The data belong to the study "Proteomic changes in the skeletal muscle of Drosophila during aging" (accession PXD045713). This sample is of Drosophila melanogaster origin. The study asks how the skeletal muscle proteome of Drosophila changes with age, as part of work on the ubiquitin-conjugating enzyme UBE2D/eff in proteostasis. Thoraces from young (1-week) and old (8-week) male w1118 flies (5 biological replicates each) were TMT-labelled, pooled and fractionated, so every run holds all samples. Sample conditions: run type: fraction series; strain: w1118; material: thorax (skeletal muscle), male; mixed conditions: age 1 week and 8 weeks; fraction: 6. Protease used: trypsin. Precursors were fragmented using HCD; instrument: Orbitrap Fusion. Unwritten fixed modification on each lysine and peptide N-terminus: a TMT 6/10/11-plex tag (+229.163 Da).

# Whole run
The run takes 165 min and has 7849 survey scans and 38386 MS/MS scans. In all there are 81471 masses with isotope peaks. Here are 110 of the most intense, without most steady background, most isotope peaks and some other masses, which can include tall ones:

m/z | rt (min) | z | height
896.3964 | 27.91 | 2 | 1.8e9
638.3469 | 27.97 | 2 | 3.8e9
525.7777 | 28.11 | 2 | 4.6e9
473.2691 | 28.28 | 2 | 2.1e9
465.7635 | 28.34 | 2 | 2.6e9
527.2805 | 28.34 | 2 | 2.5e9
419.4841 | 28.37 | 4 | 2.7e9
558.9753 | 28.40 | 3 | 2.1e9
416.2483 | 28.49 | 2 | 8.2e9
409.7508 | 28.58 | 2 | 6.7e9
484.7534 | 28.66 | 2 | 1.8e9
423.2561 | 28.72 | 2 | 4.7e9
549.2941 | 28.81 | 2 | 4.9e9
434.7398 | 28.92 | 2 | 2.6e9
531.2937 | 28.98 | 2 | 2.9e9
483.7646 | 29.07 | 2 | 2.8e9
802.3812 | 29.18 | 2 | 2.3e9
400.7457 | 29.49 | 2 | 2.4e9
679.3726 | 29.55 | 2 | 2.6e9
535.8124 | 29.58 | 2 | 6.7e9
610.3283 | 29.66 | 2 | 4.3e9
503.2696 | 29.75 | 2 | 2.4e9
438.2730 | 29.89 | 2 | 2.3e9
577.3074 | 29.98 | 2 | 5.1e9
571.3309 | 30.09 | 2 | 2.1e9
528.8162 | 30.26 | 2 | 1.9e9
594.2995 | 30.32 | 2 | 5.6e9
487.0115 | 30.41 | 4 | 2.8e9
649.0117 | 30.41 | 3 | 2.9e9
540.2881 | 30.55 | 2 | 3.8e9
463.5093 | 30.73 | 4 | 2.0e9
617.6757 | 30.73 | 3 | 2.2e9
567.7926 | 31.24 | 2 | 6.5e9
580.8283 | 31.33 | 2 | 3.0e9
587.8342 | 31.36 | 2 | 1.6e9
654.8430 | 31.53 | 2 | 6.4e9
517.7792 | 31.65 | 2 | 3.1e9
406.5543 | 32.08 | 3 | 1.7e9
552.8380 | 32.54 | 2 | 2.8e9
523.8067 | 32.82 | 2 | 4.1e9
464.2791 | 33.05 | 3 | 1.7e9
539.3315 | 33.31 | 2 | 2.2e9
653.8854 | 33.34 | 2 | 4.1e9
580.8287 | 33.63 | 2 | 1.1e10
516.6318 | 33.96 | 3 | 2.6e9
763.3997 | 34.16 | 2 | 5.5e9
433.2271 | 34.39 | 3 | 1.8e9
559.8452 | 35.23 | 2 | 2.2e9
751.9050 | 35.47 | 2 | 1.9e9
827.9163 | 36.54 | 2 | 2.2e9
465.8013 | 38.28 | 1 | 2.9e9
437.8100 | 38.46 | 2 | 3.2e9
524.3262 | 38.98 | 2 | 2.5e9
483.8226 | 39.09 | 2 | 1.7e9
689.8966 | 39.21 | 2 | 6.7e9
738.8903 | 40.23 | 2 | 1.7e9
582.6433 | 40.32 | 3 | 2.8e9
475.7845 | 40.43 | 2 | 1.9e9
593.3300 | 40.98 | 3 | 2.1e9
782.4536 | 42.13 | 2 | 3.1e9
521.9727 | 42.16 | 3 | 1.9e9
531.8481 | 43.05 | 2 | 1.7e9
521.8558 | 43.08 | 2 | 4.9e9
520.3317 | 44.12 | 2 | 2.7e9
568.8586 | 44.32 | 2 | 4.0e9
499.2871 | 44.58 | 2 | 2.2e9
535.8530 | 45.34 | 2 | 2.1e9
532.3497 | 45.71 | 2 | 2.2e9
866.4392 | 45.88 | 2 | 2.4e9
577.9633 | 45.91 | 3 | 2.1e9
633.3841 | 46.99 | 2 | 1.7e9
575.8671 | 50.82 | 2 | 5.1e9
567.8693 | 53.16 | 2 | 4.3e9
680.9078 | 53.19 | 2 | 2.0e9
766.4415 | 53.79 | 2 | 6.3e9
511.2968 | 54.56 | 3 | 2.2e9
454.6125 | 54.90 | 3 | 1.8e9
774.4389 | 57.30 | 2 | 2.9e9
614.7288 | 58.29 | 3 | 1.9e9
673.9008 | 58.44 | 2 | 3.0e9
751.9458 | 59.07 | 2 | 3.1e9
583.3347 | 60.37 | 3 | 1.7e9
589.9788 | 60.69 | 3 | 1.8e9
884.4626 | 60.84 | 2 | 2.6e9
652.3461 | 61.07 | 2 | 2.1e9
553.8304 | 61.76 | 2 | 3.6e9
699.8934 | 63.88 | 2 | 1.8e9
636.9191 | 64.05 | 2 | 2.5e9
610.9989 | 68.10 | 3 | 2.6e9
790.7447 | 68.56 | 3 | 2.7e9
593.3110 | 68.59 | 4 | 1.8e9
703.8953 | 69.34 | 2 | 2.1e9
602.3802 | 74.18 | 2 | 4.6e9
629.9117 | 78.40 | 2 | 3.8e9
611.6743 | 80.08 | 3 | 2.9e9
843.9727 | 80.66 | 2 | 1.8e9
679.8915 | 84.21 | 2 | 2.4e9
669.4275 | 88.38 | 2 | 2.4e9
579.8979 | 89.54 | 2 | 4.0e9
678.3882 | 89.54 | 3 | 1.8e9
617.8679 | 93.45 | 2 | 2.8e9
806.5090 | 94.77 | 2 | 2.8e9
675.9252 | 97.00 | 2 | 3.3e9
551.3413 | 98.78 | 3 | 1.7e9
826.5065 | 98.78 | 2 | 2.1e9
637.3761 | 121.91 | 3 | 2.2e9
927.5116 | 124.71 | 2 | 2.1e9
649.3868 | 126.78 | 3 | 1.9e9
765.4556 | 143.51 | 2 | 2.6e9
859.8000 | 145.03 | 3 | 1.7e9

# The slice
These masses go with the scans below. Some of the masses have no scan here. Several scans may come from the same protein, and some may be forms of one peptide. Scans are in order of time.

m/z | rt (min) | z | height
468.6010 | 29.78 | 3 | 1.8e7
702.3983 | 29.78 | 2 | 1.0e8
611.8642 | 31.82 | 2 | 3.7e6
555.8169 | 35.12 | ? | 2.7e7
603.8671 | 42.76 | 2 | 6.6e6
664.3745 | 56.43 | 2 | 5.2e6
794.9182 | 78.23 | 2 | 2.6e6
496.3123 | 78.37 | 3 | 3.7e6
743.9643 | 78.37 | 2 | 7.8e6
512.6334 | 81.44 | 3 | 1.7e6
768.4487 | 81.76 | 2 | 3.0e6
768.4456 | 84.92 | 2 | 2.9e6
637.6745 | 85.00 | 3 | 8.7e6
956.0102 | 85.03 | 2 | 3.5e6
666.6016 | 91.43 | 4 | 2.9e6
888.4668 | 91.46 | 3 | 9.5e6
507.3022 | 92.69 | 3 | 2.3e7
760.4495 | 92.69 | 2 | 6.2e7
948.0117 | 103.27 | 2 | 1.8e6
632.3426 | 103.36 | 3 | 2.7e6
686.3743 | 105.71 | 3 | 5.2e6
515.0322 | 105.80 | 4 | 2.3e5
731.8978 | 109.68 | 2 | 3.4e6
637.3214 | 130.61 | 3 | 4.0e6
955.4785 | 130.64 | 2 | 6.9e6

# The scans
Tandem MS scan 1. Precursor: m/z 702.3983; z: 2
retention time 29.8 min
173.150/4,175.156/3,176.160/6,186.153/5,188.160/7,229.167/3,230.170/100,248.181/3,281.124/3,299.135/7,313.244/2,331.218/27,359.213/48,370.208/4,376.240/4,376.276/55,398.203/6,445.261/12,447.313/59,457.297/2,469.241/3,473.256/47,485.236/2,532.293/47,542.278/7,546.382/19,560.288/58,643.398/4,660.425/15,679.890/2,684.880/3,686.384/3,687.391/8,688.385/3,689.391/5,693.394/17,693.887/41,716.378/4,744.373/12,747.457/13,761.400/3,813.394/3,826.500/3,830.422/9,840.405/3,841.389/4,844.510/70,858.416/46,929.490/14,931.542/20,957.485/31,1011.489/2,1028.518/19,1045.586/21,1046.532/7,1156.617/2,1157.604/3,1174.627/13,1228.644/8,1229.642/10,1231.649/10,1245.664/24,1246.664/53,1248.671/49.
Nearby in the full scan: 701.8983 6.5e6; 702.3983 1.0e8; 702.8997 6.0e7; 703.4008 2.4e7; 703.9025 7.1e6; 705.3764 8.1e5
Labelled peaks: 376.276 (y_1) | 447.313 (y_2) | 546.382 (y_3) | 660.425 (y_4) | 747.457 (y_5) | 844.510 (y_6) | 931.542 (y_7) | 1045.586 (y_8) | 359.213 (b_1) | 473.256 (b_2) | 560.288 (b_3) | 744.373 (b_5) | 858.416 (b_6) | 957.485 (b_7) | 1028.518 (b_8) | 643.398 (y_4-NH3) | 826.500 (y_6-H2O) | 542.278 (b_3-H2O) | 840.405 (b_6-H2O) | 841.389 (b_6-NH3) | 1011.489 (b_8-NH3) | 331.218 (a_1) | 445.261 (a_2) | 532.293 (a_3) | 716.378 (a_5) | 830.422 (a_6) | 929.490 (a_7) | 693.394 (precursor-H2O^2) | 693.887 (precursor-NH3^2) | 281.124 (internal-NSP-H2O) | 299.135 (internal-NSP) | 398.203 (internal-PSNV) | 469.241 (internal-PSNVA) | 230.170 (tag ion)
Top hit: ENSPSNVAK - 99%

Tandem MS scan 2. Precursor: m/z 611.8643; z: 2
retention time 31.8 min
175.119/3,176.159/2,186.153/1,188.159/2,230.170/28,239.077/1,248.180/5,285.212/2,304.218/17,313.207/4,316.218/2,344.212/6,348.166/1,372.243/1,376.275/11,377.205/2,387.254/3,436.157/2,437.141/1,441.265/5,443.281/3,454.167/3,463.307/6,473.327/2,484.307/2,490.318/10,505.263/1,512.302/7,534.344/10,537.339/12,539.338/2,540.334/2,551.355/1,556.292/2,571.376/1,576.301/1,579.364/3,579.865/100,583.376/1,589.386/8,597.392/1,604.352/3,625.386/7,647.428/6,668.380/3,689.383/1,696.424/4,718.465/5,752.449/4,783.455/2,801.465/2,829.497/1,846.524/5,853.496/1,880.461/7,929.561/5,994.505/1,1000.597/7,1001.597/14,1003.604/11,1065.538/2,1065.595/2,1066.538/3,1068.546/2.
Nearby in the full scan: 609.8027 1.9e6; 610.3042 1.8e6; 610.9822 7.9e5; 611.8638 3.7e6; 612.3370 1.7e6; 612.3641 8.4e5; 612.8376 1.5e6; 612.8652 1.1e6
Labelled peaks: 376.275 (y_1) | 463.307 (y_2) | 534.344 (y_3) | 647.428 (y_4) | 718.465 (y_5) | 846.524 (y_6) | 377.205 (b_1) | 505.263 (b_2) | 576.301 (b_3) | 689.383 (b_4) | 829.497 (y_6-NH3) | 441.265 (b_2-CH4SO) | 512.302 (b_3-CH4SO) | 625.386 (b_4-CH4SO) | 696.424 (b_5-CH4SO) | 783.455 (b_6-CH4SO) | 579.865 (precursor-CH4SO^2) | 230.170 (tag ion)
Top hit: M[Oxidation]QAIASK - 90%

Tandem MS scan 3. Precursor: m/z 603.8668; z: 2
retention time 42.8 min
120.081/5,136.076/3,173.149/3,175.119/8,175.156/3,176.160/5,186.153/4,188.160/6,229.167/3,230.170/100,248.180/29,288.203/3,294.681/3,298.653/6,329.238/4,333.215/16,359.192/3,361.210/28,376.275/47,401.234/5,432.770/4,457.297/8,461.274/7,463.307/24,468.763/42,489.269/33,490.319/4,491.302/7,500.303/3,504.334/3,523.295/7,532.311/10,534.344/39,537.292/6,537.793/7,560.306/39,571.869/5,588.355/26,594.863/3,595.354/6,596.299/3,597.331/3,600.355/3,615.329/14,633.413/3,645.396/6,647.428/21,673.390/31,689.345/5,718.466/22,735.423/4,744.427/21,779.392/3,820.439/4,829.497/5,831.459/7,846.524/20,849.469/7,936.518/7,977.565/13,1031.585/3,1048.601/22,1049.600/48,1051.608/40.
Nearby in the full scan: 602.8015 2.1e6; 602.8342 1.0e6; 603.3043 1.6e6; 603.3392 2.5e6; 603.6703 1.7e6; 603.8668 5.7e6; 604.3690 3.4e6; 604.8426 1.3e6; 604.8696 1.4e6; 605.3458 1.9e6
Relative to scan 2, this peptide measures about 15.99 Da lighter. Shared peaks include that scan's y_1, y_2, y_3, y_4, y_5 and y_6. Shifted by that mass: that scan's b_1 to 361.210, b_2 to 489.269, b_3 to 560.306, b_4 to 673.390.
Labelled peaks: 376.275 (y_1) | 463.307 (y_2) | 534.344 (y_3) | 647.428 (y_4) | 718.466 (y_5) | 846.524 (y_6) | 361.210 (b_1) | 489.269 (b_2) | 560.306 (b_3) | 673.390 (b_4) | 744.427 (b_5) | 831.459 (b_6) | 829.497 (y_6-NH3) | 333.215 (a_1) | 461.274 (a_2) | 532.311 (a_3) | 645.396 (a_4) | 594.863 (precursor-H2O^2) | 595.354 (precursor-NH3^2) | 230.170 (tag ion)
Top hit: MQAIASK - 99%

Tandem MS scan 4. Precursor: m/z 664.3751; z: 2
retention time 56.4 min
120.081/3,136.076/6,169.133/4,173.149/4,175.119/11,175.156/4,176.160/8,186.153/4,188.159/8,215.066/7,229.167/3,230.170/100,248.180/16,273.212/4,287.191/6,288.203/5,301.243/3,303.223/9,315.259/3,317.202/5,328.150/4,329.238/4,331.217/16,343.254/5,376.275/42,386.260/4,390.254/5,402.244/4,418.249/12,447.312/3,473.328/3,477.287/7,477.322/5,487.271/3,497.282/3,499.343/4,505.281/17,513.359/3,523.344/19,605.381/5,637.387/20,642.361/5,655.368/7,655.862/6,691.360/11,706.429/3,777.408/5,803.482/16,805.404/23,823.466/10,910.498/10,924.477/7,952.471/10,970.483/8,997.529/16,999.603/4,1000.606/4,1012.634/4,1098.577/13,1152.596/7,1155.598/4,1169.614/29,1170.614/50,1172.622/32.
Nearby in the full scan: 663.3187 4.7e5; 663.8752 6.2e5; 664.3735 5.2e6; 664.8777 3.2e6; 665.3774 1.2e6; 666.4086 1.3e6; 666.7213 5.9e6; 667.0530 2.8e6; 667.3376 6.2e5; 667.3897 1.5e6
Labelled peaks: 376.275 (y_1) | 523.344 (y_2) | 637.387 (y_3) | 823.466 (y_4) | 910.498 (y_5) | 997.529 (y_6) | 331.217 (b_1) | 418.249 (b_2) | 505.281 (b_3) | 691.360 (b_4) | 805.404 (b_5) | 952.471 (b_6) | 487.271 (b_3-H2O) | 303.223 (a_1) | 390.254 (a_2) | 477.287 (a_3) | 777.408 (a_5) | 924.477 (a_6) | 655.368 (precursor-H2O^2) | 655.862 (precursor-NH3^2) | 120.081 (immonium F) | 230.170 (tag ion)
Top hit: TSSWNFK - 99%

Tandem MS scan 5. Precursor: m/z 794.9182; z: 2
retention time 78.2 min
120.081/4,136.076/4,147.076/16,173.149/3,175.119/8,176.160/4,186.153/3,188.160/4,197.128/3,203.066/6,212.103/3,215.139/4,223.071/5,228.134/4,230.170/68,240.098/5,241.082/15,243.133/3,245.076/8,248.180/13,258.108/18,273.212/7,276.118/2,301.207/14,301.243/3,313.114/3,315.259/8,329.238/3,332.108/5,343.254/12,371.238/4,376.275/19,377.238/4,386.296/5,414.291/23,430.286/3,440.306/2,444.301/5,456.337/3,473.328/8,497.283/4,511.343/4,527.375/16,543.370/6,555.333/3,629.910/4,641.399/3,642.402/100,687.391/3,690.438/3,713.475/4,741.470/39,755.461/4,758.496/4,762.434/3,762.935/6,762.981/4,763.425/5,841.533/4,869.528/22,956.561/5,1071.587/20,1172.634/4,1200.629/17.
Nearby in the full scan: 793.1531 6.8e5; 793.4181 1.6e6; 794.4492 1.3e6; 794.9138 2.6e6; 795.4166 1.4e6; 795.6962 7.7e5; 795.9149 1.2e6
Labelled peaks: 147.076 (y_1) | 276.118 (y_2) | 301.207 (b_1) | 414.291 (b_2) | 527.375 (b_3) | 642.402 (b_4) | 741.470 (b_5) | 869.528 (b_6) | 956.561 (b_7) | 1071.587 (b_8) | 1200.629 (b_9) | 258.108 (y_2-H2O) | 273.212 (a_1) | 386.296 (a_2) | 713.475 (a_5) | 841.533 (a_6) | 1172.634 (a_9) | 203.066 (internal-SD) | 215.139 (internal-EL-CO) | 228.134 (internal-VQ) | 243.133 (internal-EL) | 245.076 (internal-DE) | 332.108 (internal-SDE) | 230.170 (tag ion)
Top hit: AILDVQSDELEQ - 99%

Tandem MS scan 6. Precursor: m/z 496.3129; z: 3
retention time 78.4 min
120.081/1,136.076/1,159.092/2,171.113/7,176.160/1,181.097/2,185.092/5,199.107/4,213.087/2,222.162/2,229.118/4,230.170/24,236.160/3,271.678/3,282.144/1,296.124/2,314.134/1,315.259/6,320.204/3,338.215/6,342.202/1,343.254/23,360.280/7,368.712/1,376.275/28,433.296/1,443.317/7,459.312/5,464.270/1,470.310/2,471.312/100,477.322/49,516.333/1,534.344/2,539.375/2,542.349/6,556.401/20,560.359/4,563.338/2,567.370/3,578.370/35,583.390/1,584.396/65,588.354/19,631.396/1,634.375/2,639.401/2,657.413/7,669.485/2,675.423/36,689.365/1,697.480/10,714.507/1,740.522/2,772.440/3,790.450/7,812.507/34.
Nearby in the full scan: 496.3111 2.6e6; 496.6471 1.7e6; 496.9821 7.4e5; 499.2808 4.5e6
Labelled peaks: 376.275 (y_1) | 477.322 (y_2) | 578.370 (y_3) | 675.423 (y_4) | 338.215 (y_4^2) | 790.450 (y_5) | 343.254 (b_1) | 471.312 (b_2) | 584.396 (b_3) | 697.480 (b_4) | 812.507 (b_5) | 459.312 (y_2-H2O) | 560.359 (y_3-H2O) | 657.413 (y_4-H2O) | 772.440 (y_5-H2O) | 567.370 (b_3-NH3) | 315.259 (a_1) | 443.317 (a_2) | 556.401 (a_3) | 669.485 (a_4) | 171.113 (internal-PT-CO) | 181.097 (internal-PT-H2O) | 185.092 (internal-DP-CO) | 199.107 (internal-PT) | 213.087 (internal-DP) | 229.118 (internal-ID) | 296.124 (internal-DPT-H2O) | 314.134 (internal-DPT) | 342.202 (internal-IID) | 230.170 (tag ion)
Top hit: LQIIDPTTK - 99%

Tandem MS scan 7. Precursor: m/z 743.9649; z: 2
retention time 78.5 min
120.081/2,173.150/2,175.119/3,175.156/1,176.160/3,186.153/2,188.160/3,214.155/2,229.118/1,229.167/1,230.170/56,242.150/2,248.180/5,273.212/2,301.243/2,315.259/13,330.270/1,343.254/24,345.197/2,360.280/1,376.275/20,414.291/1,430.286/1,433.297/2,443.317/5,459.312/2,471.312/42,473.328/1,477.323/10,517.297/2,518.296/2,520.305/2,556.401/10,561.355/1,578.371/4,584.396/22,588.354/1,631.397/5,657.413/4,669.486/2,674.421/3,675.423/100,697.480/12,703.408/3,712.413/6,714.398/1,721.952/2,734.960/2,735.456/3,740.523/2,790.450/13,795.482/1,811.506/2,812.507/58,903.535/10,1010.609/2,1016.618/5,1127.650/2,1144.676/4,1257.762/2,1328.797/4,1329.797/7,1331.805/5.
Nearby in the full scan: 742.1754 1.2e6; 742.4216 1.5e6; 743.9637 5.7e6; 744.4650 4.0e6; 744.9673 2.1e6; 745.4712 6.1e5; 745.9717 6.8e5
Same neutral mass as scan 6, in a different charge state and at about the same time. Shared peaks include scan 6's b_3, b_4, b_5, y_1, y_2, y_3, y_4 and y_5.
Labelled peaks: 376.275 (y_1) | 477.323 (y_2) | 578.371 (y_3) | 675.423 (y_4) | 790.450 (y_5) | 903.535 (y_6) | 1016.618 (y_7) | 1144.676 (y_8) | 343.254 (b_1) | 471.312 (b_2) | 584.396 (b_3) | 697.480 (b_4) | 812.507 (b_5) | 1010.609 (b_7) | 459.312 (y_2-H2O) | 657.413 (y_4-H2O) | 1127.650 (y_8-NH3) | 795.482 (b_5-NH3) | 315.259 (a_1) | 443.317 (a_2) | 556.401 (a_3) | 669.486 (a_4) | 734.960 (precursor-H2O^2) | 735.456 (precursor-NH3^2) | 214.155 (internal-QI-CO) | 229.118 (internal-ID) | 242.150 (internal-QI) | 230.170 (tag ion)
Top hit: LQIIDPTTK - 99%

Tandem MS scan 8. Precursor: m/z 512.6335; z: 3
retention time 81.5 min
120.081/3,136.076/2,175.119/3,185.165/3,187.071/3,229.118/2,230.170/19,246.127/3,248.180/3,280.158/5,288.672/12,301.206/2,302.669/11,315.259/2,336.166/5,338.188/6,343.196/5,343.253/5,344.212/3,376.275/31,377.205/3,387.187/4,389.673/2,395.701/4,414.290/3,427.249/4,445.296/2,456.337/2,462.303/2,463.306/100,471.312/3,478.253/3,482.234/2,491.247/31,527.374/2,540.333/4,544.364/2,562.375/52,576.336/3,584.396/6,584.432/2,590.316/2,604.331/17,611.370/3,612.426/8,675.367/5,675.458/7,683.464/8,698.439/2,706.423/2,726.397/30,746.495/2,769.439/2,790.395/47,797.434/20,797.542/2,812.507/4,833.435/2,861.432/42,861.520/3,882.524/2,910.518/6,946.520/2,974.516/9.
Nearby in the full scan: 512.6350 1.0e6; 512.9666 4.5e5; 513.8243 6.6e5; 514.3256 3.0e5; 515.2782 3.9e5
Labelled peaks: 376.275 (y_1) | 463.306 (y_2) | 562.375 (y_3) | 675.458 (y_4) | 746.495 (y_5) | 861.520 (y_6) | 377.205 (b_1) | 491.247 (b_2) | 604.331 (b_3) | 675.367 (b_4) | 790.395 (b_5) | 861.432 (b_6) | 974.516 (b_7) | 445.296 (y_2-H2O) | 544.364 (y_3-H2O) | 427.249 (b_2-CH4SO) | 540.333 (b_3-CH4SO) | 611.370 (b_4-CH4SO) | 726.397 (b_5-CH4SO) | 797.434 (b_6-CH4SO) | 910.518 (b_7-CH4SO) | 576.336 (a_3) | 833.435 (a_6) | 946.520 (a_7) | 187.071 (internal-AD) | 230.170 (tag ion)
Top hit: M[Oxidation]NLADALVSK - 99%

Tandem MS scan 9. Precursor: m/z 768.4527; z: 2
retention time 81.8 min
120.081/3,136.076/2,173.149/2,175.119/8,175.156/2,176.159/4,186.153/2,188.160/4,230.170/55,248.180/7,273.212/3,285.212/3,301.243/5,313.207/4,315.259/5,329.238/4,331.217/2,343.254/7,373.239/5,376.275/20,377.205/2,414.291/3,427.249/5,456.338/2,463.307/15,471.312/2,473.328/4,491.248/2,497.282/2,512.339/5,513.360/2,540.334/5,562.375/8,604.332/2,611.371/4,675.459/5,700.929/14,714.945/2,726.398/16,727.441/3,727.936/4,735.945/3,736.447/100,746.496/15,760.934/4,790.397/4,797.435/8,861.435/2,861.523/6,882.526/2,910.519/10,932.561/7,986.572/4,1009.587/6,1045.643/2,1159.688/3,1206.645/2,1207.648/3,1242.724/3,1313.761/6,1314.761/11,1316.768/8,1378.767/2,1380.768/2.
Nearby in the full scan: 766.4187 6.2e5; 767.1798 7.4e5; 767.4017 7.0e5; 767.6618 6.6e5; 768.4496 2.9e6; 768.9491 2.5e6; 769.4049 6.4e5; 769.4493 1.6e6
The same neutral mass as scan 8, in a different charge state and at about the same time. The peaks in common include scan 8's b_5, b_6, y_1, y_2, y_3, y_4, y_5 and y_6.
Labelled peaks: 376.275 (y_1) | 463.307 (y_2) | 562.375 (y_3) | 675.459 (y_4) | 746.496 (y_5) | 861.523 (y_6) | 932.561 (y_7) | 1045.643 (y_8) | 1159.688 (y_9) | 377.205 (b_1) | 491.248 (b_2) | 604.332 (b_3) | 790.397 (b_5) | 861.435 (b_6) | 427.249 (b_2-CH4SO) | 540.334 (b_3-CH4SO) | 611.371 (b_4-CH4SO) | 726.398 (b_5-CH4SO) | 797.435 (b_6-CH4SO) | 910.519 (b_7-CH4SO) | 1009.587 (b_8-CH4SO) | 736.447 (precursor-CH4SO^2) | 230.170 (tag ion)
Top hit: M[Oxidation]NLADALVSK - 90%

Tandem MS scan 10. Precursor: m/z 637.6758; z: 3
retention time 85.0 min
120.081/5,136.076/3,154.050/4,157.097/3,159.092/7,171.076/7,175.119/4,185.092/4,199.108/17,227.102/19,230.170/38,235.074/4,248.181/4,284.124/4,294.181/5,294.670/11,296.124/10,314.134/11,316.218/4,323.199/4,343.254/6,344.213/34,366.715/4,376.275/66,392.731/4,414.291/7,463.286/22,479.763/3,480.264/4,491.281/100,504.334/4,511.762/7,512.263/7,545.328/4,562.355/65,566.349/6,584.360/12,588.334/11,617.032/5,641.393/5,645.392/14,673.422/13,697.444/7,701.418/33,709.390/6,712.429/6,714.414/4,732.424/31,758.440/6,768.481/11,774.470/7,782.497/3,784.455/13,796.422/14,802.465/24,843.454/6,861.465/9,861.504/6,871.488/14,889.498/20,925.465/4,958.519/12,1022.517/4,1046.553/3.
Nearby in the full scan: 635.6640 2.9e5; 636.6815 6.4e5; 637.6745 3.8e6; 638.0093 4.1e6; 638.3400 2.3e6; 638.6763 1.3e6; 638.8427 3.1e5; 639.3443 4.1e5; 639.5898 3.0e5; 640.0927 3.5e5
Labelled peaks: 376.275 (y_1) | 562.355 (y_2) | 709.390 (y_3) | 796.422 (y_4) | 925.465 (y_5) | 1022.517 (y_6) | 511.762 (y_6^2) | 344.213 (b_1) | 491.281 (b_2) | 588.334 (b_3) | 701.418 (b_4) | 802.465 (b_5) | 889.498 (b_6) | 545.328 (y_2-NH3) | 645.392 (y_3-CH4SO) | 732.424 (y_4-CH4SO) | 861.465 (y_5-CH4SO) | 958.519 (y_6-CH4SO) | 479.763 (y_6-CH4SO^2) | 784.455 (b_5-H2O) | 871.488 (b_6-H2O) | 316.218 (a_1) | 463.286 (a_2) | 673.422 (a_4) | 774.470 (a_5) | 861.504 (a_6) | 157.097 (internal-SP-CO) | 185.092 (internal-SP) | 199.108 (internal-PE-CO) | 227.102 (internal-PE) | 235.074 (internal-SM[Oxidation]) | 296.124 (internal-SPE-H2O) | 314.134 (internal-SPE) | 120.081 (immonium F) | 159.092 (immonium W) | 230.170 (tag ion) | 480.264 (y_6-CH4SO^2+i) | 512.263 (y_6^2+i)
Top hit: NFPLTSPESM[Oxidation]WK - 99%

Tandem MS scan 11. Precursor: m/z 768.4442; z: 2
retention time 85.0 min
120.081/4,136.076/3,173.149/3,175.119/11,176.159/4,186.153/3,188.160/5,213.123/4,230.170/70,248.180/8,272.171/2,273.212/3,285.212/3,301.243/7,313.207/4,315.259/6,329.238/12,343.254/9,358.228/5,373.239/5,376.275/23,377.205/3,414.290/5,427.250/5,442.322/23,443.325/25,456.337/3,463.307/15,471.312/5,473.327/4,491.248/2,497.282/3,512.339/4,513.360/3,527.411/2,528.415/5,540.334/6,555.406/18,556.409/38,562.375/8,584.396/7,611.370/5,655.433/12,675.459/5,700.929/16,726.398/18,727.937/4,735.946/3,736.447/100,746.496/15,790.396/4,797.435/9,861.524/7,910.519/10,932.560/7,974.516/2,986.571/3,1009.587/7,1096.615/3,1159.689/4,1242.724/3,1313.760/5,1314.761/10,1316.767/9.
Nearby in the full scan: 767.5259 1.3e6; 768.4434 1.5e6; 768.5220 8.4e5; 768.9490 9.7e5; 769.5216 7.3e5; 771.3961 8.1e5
The same neutral mass as scan 8, at another charge, but 3 min later. The peaks in common include that scan's b_5, b_7, y_1, y_2, y_3, y_4, y_5 and y_6.
Labelled peaks: 376.275 (y_1) | 463.307 (y_2) | 562.375 (y_3) | 675.459 (y_4) | 746.496 (y_5) | 861.524 (y_6) | 932.560 (y_7) | 1159.689 (y_9) | 377.205 (b_1) | 491.248 (b_2) | 790.396 (b_5) | 974.516 (b_7) | 427.250 (b_2-CH4SO) | 540.334 (b_3-CH4SO) | 611.370 (b_4-CH4SO) | 726.398 (b_5-CH4SO) | 797.435 (b_6-CH4SO) | 910.519 (b_7-CH4SO) | 1009.587 (b_8-CH4SO) | 1096.615 (b_9-CH4SO) | 736.447 (precursor-CH4SO^2) | 230.170 (tag ion)
Top hit: M[Oxidation]NLADALVSK - 90%

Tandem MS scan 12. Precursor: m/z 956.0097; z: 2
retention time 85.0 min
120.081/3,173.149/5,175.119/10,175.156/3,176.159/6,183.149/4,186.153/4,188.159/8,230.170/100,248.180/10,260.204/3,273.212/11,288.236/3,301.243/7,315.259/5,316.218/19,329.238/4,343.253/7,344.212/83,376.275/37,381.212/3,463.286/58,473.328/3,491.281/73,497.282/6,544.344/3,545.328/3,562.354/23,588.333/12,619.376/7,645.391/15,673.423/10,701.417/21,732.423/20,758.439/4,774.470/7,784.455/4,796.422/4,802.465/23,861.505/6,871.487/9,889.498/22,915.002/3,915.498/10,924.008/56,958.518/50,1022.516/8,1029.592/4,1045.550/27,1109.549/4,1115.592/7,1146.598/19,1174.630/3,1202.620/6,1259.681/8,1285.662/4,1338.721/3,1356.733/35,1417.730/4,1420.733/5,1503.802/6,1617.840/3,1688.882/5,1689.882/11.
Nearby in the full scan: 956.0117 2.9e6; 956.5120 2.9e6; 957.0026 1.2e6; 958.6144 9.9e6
The same neutral mass as scan 10, in a different charge state and at about the same time. The peaks in common include that scan's b_3, b_4, b_5, b_6, y_1, y_2, y_4 and y_6.
Labelled peaks: 376.275 (y_1) | 562.354 (y_2) | 796.422 (y_4) | 1022.516 (y_6) | 1109.549 (y_7) | 1420.733 (y_10) | 344.212 (b_1) | 491.281 (b_2) | 588.333 (b_3) | 701.417 (b_4) | 802.465 (b_5) | 889.498 (b_6) | 1115.592 (b_8) | 1202.620 (b_9) | 544.344 (y_2-H2O) | 545.328 (y_2-NH3) | 645.391 (y_3-CH4SO) | 732.423 (y_4-CH4SO) | 958.518 (y_6-CH4SO) | 1045.550 (y_7-CH4SO) | 1146.598 (y_8-CH4SO) | 1259.681 (y_9-CH4SO) | 1356.733 (y_10-CH4SO) | 1503.802 (y_11-CH4SO) | 784.455 (b_5-H2O) | 871.487 (b_6-H2O) | 1285.662 (b_10-CH4SO) | 316.218 (a_1) | 463.286 (a_2) | 673.423 (a_4) | 774.470 (a_5) | 861.505 (a_6) | 1174.630 (a_9) | 924.008 (precursor-CH4SO^2) | 120.081 (immonium F) | 230.170 (tag ion)
Top hit: NFPLTSPESM[Oxidation]WK - 99%

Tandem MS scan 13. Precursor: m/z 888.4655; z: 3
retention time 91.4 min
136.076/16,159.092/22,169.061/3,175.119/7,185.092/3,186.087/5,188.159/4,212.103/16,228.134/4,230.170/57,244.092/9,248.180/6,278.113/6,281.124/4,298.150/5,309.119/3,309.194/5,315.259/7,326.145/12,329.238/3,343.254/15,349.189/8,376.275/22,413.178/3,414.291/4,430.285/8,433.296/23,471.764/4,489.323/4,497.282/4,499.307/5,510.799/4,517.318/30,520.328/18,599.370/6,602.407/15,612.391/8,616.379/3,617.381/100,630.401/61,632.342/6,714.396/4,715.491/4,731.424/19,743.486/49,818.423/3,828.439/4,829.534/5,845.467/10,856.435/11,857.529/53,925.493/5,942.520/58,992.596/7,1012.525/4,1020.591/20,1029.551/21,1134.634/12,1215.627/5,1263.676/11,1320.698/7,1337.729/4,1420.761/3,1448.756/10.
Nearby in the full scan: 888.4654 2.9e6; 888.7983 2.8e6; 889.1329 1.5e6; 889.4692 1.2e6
Labelled peaks: 376.275 (y_1) | 433.296 (y_2) | 520.328 (y_3) | 617.381 (y_4) | 309.194 (y_4^2) | 731.424 (y_5) | 845.467 (y_6) | 942.520 (y_7) | 471.764 (y_7^2) | 1029.551 (y_8) | 1215.627 (y_9) | 343.254 (b_1) | 430.285 (b_2) | 517.318 (b_3) | 630.401 (b_4) | 743.486 (b_5) | 857.529 (b_6) | 1020.591 (b_7) | 1134.634 (b_8) | 1263.676 (b_9) | 1320.698 (b_10) | 1448.756 (b_11) | 599.370 (y_4-H2O) | 714.396 (y_5-NH3) | 828.439 (y_6-NH3) | 925.493 (y_7-NH3) | 1012.525 (y_8-NH3) | 499.307 (b_3-H2O) | 612.391 (b_4-H2O) | 315.259 (a_1) | 489.323 (a_3) | 602.407 (a_4) | 715.491 (a_5) | 829.534 (a_6) | 992.596 (a_7) | 1420.761 (a_11) | 185.092 (internal-SP) | 186.087 (internal-GQ) | 212.103 (internal-PN) | 228.134 (internal-IN) | 244.092 (internal-NE) | 278.113 (internal-NY) | 326.145 (internal-PNN) | 413.178 (internal-SPNN) | 136.076 (immonium Y) | 159.092 (immonium W) | 230.170 (tag ion)
Top hit: ISSIINYNEGQWSPNNPSGK - 99%

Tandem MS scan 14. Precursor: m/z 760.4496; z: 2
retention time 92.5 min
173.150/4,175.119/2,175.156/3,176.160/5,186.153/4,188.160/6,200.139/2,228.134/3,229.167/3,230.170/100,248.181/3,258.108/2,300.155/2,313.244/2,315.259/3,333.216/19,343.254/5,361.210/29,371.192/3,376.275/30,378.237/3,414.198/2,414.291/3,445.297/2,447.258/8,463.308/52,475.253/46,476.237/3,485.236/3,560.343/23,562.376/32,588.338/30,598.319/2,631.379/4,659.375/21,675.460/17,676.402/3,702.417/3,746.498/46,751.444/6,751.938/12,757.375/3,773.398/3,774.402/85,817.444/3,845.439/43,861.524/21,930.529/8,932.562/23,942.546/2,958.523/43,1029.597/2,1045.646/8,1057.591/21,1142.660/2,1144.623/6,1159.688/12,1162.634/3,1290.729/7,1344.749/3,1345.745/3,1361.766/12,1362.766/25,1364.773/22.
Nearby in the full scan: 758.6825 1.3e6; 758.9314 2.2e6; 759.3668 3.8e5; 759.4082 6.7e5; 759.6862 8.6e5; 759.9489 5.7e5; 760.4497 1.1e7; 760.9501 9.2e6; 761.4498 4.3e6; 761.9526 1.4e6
Against scan 11, the neutral mass is about 15.99 Da lighter. The peaks in common include scan 11's y_1, y_2, y_3, y_4, y_5, y_6, y_7 and y_9. Shifted by that mass: scan 11's b_1 to 361.210, b_2 to 475.253, b_5 to 774.402, b_7 to 958.523.
Labelled peaks: 376.275 (y_1) | 463.308 (y_2) | 562.376 (y_3) | 675.460 (y_4) | 746.498 (y_5) | 861.524 (y_6) | 932.562 (y_7) | 1045.646 (y_8) | 1159.688 (y_9) | 361.210 (b_1) | 475.253 (b_2) | 588.338 (b_3) | 659.375 (b_4) | 774.402 (b_5) | 845.439 (b_6) | 958.523 (b_7) | 1057.591 (b_8) | 1144.623 (b_9) | 445.297 (y_2-H2O) | 1142.660 (y_9-NH3) | 757.375 (b_5-NH3) | 333.216 (a_1) | 447.258 (a_2) | 560.343 (a_3) | 631.379 (a_4) | 817.444 (a_6) | 930.529 (a_7) | 1029.597 (a_8) | 751.444 (precursor-H2O^2) | 751.938 (precursor-NH3^2) | 200.139 (internal-NL-CO) | 228.134 (internal-NL) | 258.108 (internal-ADA) | 300.155 (internal-LAD) | 371.192 (internal-LADA) | 414.198 (internal-NLAD) | 230.170 (tag ion)
Top hit: MNLADALVSK - 99%

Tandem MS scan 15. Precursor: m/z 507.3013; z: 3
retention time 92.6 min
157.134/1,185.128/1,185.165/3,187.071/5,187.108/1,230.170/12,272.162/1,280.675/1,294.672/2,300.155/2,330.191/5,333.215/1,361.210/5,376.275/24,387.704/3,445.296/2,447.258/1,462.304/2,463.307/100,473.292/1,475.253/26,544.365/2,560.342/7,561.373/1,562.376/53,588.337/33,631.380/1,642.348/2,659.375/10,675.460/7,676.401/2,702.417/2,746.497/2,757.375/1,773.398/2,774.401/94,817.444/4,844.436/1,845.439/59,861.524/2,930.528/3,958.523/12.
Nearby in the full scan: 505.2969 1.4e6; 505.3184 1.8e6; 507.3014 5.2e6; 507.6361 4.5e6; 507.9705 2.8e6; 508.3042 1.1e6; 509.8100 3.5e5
The same neutral mass as scan 14, in a different charge state and at about the same time. The peaks in common include that scan's b_6, b_7, y_1, y_2, y_3, y_4, y_5 and y_6.
Labelled peaks: 376.275 (y_1) | 463.307 (y_2) | 562.376 (y_3) | 675.460 (y_4) | 746.497 (y_5) | 861.524 (y_6) | 361.210 (b_1) | 475.253 (b_2) | 588.337 (b_3) | 659.375 (b_4) | 774.401 (b_5) | 845.439 (b_6) | 958.523 (b_7) | 445.296 (y_2-H2O) | 544.365 (y_3-H2O) | 642.348 (b_4-NH3) | 757.375 (b_5-NH3) | 333.215 (a_1) | 447.258 (a_2) | 560.342 (a_3) | 631.380 (a_4) | 817.444 (a_6) | 930.528 (a_7) | 157.134 (internal-LA-CO) | 185.128 (internal-LA) | 187.071 (internal-AD) | 187.108 (internal-VS) | 300.155 (internal-LAD) | 230.170 (tag ion)
Top hit: MNLADALVSK - 99%

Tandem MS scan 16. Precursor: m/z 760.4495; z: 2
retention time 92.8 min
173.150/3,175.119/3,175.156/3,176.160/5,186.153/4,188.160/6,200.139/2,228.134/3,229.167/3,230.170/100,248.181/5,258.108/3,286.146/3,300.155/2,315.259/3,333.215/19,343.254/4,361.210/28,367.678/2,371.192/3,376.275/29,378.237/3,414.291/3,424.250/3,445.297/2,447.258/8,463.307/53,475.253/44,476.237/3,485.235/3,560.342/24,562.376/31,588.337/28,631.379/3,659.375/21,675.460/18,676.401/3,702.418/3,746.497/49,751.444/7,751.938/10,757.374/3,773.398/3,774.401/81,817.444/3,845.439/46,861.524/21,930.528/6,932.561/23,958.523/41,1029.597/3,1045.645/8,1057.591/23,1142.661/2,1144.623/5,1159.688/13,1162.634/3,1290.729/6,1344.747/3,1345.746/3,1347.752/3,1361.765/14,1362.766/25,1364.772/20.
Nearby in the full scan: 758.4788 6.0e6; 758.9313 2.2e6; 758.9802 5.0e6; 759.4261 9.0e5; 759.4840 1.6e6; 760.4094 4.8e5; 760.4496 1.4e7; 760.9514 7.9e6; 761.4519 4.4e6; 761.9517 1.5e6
The same precursor as scan 14 and at about the same time. Shared peaks include scan 14's y_2, y_3, y_4, y_5, y_6, y_7, y_8 and y_9.
Labelled peaks: 376.275 (y_1) | 463.307 (y_2) | 562.376 (y_3) | 675.460 (y_4) | 746.497 (y_5) | 861.524 (y_6) | 932.561 (y_7) | 1045.645 (y_8) | 1159.688 (y_9) | 361.210 (b_1) | 475.253 (b_2) | 588.337 (b_3) | 659.375 (b_4) | 774.401 (b_5) | 845.439 (b_6) | 958.523 (b_7) | 1057.591 (b_8) | 1144.623 (b_9) | 445.297 (y_2-H2O) | 1142.661 (y_9-NH3) | 757.374 (b_5-NH3) | 333.215 (a_1) | 447.258 (a_2) | 560.342 (a_3) | 631.379 (a_4) | 817.444 (a_6) | 930.528 (a_7) | 1029.597 (a_8) | 751.444 (precursor-H2O^2) | 751.938 (precursor-NH3^2) | 200.139 (internal-NL-CO) | 228.134 (internal-NL) | 258.108 (internal-ADA) | 300.155 (internal-LAD) | 371.192 (internal-LADA) | 230.170 (tag ion)
Top hit: MNLADALVSK - 99%

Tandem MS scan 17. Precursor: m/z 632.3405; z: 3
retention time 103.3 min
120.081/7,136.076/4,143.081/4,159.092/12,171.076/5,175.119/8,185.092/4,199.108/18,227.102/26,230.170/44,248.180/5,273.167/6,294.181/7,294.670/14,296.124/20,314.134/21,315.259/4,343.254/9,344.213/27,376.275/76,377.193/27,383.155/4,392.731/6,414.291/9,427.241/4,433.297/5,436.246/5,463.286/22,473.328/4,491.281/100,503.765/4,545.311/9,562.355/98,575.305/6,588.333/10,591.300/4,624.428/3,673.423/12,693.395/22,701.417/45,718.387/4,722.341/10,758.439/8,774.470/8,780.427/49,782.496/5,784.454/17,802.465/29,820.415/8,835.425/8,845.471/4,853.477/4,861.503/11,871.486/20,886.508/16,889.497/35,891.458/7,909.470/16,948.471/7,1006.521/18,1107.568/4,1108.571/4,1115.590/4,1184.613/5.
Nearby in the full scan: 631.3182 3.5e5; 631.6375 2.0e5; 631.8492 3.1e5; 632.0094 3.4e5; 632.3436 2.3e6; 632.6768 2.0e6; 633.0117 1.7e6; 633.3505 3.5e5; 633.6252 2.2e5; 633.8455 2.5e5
Relative to scan 12, this peptide measures about 16.01 Da lighter. Shared peaks include scan 12's b_2, b_3, b_4, b_5, b_6, b_8, y_1 and y_2. Moved by the same mass: that scan's y_4 to 780.427, y_6 to 1006.521.
Labelled peaks: 376.275 (y_1) | 562.355 (y_2) | 693.395 (y_3) | 780.427 (y_4) | 909.470 (y_5) | 1006.521 (y_6) | 503.765 (y_6^2) | 344.213 (b_1) | 491.281 (b_2) | 588.333 (b_3) | 701.417 (b_4) | 802.465 (b_5) | 889.497 (b_6) | 1115.590 (b_8) | 273.167 (y_2-NH3^2) | 891.458 (y_5-H2O) | 784.454 (b_5-H2O) | 871.486 (b_6-H2O) | 1184.613 (b_9-H2O) | 463.286 (a_2) | 673.423 (a_4) | 774.470 (a_5) | 861.503 (a_6) | 185.092 (internal-SP) | 199.108 (internal-PE-CO) | 227.102 (internal-PE) | 296.124 (internal-SPE-H2O) | 314.134 (internal-SPE) | 120.081 (immonium F) | 159.092 (immonium W) | 230.170 (tag ion)
Top hit: NFPLTSPESMWK - 99%

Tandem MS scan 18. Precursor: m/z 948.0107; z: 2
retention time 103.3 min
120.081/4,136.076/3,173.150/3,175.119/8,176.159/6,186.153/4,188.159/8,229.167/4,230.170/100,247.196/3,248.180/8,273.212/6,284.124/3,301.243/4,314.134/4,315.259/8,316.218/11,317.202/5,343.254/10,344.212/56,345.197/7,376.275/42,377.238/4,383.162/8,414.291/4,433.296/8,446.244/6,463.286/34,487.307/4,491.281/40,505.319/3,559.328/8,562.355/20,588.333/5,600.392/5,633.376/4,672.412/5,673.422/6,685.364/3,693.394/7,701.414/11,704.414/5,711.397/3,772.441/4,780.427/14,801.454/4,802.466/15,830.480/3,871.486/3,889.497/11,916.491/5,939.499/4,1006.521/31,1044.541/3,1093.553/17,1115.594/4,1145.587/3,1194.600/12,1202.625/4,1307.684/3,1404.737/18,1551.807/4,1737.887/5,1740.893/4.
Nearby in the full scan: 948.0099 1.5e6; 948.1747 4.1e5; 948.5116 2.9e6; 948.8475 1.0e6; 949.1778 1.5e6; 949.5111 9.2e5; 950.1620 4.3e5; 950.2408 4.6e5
The same neutral mass as scan 17, at another charge and at about the same time. Recurring here: scan 17's b_5, b_6, b_8, y_1, y_2, y_3, y_4 and y_6.
Labelled peaks: 376.275 (y_1) | 562.355 (y_2) | 693.394 (y_3) | 780.427 (y_4) | 1006.521 (y_6) | 1093.553 (y_7) | 1194.600 (y_8) | 1307.684 (y_9) | 1404.737 (y_10) | 1551.807 (y_11) | 344.212 (b_1) | 491.281 (b_2) | 588.333 (b_3) | 701.414 (b_4) | 802.466 (b_5) | 889.497 (b_6) | 1115.594 (b_8) | 1202.625 (b_9) | 871.486 (b_6-H2O) | 316.218 (a_1) | 463.286 (a_2) | 673.422 (a_4) | 939.499 (precursor-NH3^2) | 314.134 (internal-SPE) | 120.081 (immonium F) | 230.170 (tag ion)
Top hit: NFPLTSPESMWK - 99%

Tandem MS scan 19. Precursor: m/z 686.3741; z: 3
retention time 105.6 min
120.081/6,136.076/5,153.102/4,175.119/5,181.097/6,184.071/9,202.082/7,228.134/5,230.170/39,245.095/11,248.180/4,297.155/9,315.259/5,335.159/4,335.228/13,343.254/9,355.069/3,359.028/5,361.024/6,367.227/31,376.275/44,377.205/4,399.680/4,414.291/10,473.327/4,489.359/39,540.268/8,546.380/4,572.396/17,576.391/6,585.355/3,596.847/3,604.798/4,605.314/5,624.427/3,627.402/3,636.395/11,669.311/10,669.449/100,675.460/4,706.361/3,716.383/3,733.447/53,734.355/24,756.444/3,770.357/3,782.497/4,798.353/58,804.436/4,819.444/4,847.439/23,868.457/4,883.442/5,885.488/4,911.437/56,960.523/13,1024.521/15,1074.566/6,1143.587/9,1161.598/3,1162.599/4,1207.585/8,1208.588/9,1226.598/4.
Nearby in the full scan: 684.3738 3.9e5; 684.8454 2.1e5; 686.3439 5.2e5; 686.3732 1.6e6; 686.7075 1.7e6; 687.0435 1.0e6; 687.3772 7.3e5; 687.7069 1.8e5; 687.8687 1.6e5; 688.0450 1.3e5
Labelled peaks: 376.275 (y_1) | 489.359 (y_2) | 636.395 (y_3) | 733.447 (y_4) | 367.227 (y_4^2) | 377.205 (b_1) | 540.268 (b_2) | 669.311 (b_3) | 798.353 (b_4) | 911.437 (b_5) | 1024.521 (b_6) | 572.396 (y_3-CH4SO) | 669.449 (y_4-CH4SO) | 335.228 (y_4-CH4SO^2) | 605.314 (b_3-CH4SO) | 734.355 (b_4-CH4SO) | 847.439 (b_5-CH4SO) | 960.523 (b_6-CH4SO) | 1074.566 (b_7-CH4SO) | 1161.598 (b_8-CH4SO) | 1207.585 (b_8-H2O) | 770.357 (a_4) | 883.442 (a_5) | 184.071 (internal-NS-H2O) | 202.082 (internal-NS) | 228.134 (internal-LN) | 245.095 (internal-PM[Oxidation]) | 136.076 (immonium Y) | 230.170 (tag ion) | 1162.599 (b_8-CH4SO+i) | 1208.588 (b_8-H2O+i)
Top hit: M[Oxidation]YEELLNSVPM[Oxidation]LK - 99%

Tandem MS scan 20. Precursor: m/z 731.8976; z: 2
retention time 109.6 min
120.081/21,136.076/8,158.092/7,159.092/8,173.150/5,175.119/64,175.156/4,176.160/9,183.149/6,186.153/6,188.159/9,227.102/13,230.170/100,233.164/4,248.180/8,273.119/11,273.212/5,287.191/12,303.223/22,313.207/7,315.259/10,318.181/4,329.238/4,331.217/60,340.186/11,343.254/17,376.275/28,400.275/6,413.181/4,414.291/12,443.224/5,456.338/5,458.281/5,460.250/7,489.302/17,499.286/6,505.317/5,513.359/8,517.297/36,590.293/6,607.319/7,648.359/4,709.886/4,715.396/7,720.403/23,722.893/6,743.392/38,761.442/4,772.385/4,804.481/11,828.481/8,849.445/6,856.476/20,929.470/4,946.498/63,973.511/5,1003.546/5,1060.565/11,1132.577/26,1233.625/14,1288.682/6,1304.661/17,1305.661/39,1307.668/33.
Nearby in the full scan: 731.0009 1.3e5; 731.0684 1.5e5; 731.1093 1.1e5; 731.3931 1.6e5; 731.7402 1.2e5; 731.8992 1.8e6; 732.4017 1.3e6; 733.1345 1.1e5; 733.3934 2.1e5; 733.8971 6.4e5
Labelled peaks: 175.119 (y_1) | 460.250 (y_4) | 607.319 (y_5) | 720.403 (y_6) | 849.445 (y_7) | 946.498 (y_8) | 1132.577 (y_9) | 331.217 (b_1) | 517.297 (b_2) | 743.392 (b_4) | 856.476 (b_5) | 1003.546 (b_6) | 1060.565 (b_7) | 1288.682 (b_9) | 158.092 (y_1-NH3) | 273.119 (y_2-NH3) | 443.224 (y_4-NH3) | 590.293 (y_5-NH3) | 929.470 (y_8-NH3) | 499.286 (b_2-H2O) | 303.223 (a_1) | 489.302 (a_2) | 715.396 (a_4) | 828.481 (a_5) | 722.893 (precursor-H2O^2) | 227.102 (internal-PE) | 318.181 (internal-IFG) | 340.186 (internal-PEI) | 413.181 (internal-WPE) | 120.081 (immonium F) | 159.092 (immonium W) | 230.170 (tag ion)
Top hit: TWPEIFGLDR - 99%

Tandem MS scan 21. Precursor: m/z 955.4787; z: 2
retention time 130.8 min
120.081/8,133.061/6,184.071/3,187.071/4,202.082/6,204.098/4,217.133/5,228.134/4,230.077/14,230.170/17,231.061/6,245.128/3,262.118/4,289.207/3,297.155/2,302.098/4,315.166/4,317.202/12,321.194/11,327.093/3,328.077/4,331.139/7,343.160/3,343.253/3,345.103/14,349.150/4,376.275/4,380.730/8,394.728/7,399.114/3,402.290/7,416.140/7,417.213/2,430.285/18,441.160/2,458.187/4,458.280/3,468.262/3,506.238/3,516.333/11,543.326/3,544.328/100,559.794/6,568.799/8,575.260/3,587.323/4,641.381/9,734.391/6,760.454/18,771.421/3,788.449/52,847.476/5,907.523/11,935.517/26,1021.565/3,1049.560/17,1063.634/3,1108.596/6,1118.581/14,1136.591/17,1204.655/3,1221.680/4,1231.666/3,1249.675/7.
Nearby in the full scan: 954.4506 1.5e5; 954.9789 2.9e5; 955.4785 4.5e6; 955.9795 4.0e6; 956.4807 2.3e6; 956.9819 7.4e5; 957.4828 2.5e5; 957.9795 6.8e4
Labelled peaks: 133.061 (y_1) | 204.098 (y_2) | 317.202 (b_1) | 430.285 (b_2) | 544.328 (b_3) | 641.381 (b_4) | 788.449 (b_5) | 935.517 (b_6) | 1049.560 (b_7) | 1136.591 (b_8) | 1249.675 (b_9) | 187.071 (y_2-NH3) | 302.098 (y_3-NH3) | 416.140 (y_4-H2O) | 771.421 (b_5-NH3) | 1118.581 (b_8-H2O) | 1231.666 (b_9-H2O) | 289.207 (a_1) | 402.290 (a_2) | 516.333 (a_3) | 760.454 (a_5) | 907.523 (a_6) | 1021.565 (a_7) | 1108.596 (a_8) | 1221.680 (a_9) | 184.071 (internal-NS-H2O) | 202.082 (internal-NS) | 217.133 (internal-PF-CO) | 228.134 (internal-LN) | 230.077 (internal-ND) | 231.061 (internal-DD) | 245.128 (internal-PF) | 262.118 (internal-FN) | 297.155 (internal-NSL-H2O) | 315.166 (internal-NSL) | 331.139 (internal-FNS-H2O) | 343.160 (internal-LND) | 345.103 (internal-NDD) | 349.150 (internal-FNS) | 458.187 (internal-LNDD) | 506.238 (internal-NPFF) | 120.081 (immonium F) | 230.170 (tag ion)
Top hit: SLNPFFNSLLNDDAN - 99%
Probable co-eluting peptide: LDEFLPIYSQVK (2+, m/z 955.55): 376.275 (y_1) | 458.280 (b_2) | 587.323 (b_3) | 734.391 (b_4) | 847.476 (b_5) | 1063.634 (y_7)

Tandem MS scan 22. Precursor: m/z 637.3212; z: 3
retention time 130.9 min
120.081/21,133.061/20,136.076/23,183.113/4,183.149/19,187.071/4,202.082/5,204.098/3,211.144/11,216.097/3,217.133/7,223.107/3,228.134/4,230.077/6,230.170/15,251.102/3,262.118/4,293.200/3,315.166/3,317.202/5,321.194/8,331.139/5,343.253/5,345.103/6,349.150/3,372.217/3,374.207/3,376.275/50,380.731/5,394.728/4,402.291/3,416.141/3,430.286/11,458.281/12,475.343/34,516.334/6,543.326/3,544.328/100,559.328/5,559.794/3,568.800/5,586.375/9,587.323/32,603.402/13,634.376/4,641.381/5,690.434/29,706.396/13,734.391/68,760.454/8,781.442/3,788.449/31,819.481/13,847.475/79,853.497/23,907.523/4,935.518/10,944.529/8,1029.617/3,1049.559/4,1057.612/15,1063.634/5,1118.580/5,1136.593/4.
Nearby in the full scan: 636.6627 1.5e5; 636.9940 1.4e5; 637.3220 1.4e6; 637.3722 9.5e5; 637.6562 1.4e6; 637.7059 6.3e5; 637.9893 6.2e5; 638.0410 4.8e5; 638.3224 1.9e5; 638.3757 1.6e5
The same neutral mass as scan 21, at another charge and at about the same time. Shared peaks include scan 21's b_3, b_4, b_5, b_6, b_7, b_8, y_1 and y_2.
Labelled peaks: 133.061 (y_1) | 204.098 (y_2) | 317.202 (b_1) | 430.286 (b_2) | 544.328 (b_3) | 641.381 (b_4) | 788.449 (b_5) | 935.518 (b_6) | 1049.559 (b_7) | 1136.593 (b_8) | 187.071 (y_2-NH3) | 416.141 (y_4-H2O) | 1118.580 (b_8-H2O) | 402.291 (a_2) | 516.334 (a_3) | 760.454 (a_5) | 907.523 (a_6) | 315.166 (internal-NSL) | 331.139 (internal-FNS-H2O) | 345.103 (internal-NDD) | 349.150 (internal-FNS) | 120.081 (immonium F) | 230.170 (tag ion)
Top hit: SLNPFFNSLLNDDAN - 99%
Probable co-eluting peptide: LDEFLPIYSQVK (3+, m/z 637.37): 376.275 (y_1) | 458.281 (b_2) | 475.343 (y_2) | 587.323 (b_3) | 603.402 (y_3) | 690.434 (y_4) | 734.391 (b_4) | 847.475 (b_5) | 853.497 (y_5) | 944.529 (b_6) | 1057.612 (b_7) | 1063.634 (y_7)

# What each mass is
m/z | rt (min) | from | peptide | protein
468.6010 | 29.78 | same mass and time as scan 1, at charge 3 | ENSPSNVAK | eIF4G1
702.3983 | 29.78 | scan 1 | ENSPSNVAK | eIF4G1
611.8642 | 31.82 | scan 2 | M[Oxidation]QAIASK | eIF4G1
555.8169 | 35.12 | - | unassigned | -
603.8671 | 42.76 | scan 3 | MQAIASK | eIF4G1
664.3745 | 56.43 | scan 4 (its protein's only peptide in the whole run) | TSSWNFK | 38C.55 (rests on one peptide)
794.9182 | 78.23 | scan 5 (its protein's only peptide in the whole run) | AILDVQSDELEQ | Map60 (rests on one peptide)
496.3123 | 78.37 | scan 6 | LQIIDPTTK | eIF4G1
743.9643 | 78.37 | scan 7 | LQIIDPTTK | eIF4G1
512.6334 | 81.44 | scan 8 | M[Oxidation]NLADALVSK | Pka-R2
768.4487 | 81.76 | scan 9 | M[Oxidation]NLADALVSK | Pka-R2
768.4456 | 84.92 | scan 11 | M[Oxidation]NLADALVSK | Pka-R2
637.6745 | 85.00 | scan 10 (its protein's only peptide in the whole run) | NFPLTSPESM[Oxidation]WK | RH13728p (Q8SXG0) (rests on one peptide)
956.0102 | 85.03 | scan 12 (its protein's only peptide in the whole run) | NFPLTSPESM[Oxidation]WK | RH13728p (Q8SXG0) (rests on one peptide)
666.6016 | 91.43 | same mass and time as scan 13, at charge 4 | ISSIINYNEGQWSPNNPSGK | eIF4G1
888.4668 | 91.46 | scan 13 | ISSIINYNEGQWSPNNPSGK | eIF4G1
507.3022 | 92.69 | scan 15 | MNLADALVSK | Pka-R2
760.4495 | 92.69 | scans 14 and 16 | MNLADALVSK | Pka-R2
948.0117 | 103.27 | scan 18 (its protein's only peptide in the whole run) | NFPLTSPESMWK | RH13728p (Q8SXG0) (rests on one peptide)
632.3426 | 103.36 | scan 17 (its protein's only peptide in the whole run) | NFPLTSPESMWK | RH13728p (Q8SXG0) (rests on one peptide)
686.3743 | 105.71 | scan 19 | M[Oxidation]YEELLNSVPM[Oxidation]LK | Pka-R2
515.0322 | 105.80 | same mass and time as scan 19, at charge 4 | M[Oxidation]YEELLNSVPM[Oxidation]LK | Pka-R2
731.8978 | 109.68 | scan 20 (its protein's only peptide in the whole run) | TWPEIFGLDR | Chloride channel protein (C9QP60) (rests on one peptide)
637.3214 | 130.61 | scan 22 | SLNPFFNSLLNDDAN | eIF4G1
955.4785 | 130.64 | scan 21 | SLNPFFNSLLNDDAN | eIF4G1

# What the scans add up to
- Scans 1, 2, 3, 6, 7, 13, 21 and 22: 5 peptides of Eukaryotic translation initiation factor 4G1, isoform B (eIF4G1, A8DZ29). These scans cover residues 479-487, 852-871, 1220-1226, 1688-1696 and 1905-1919 of its 1919 residues.
- Scans 8, 9, 11, 14, 15, 16 and 19: 2 peptides of cAMP-dependent protein kinase type II regulatory subunit (Pka-R2, P81900). These scans cover residues 232-244 and 252-261 of its 377 residues.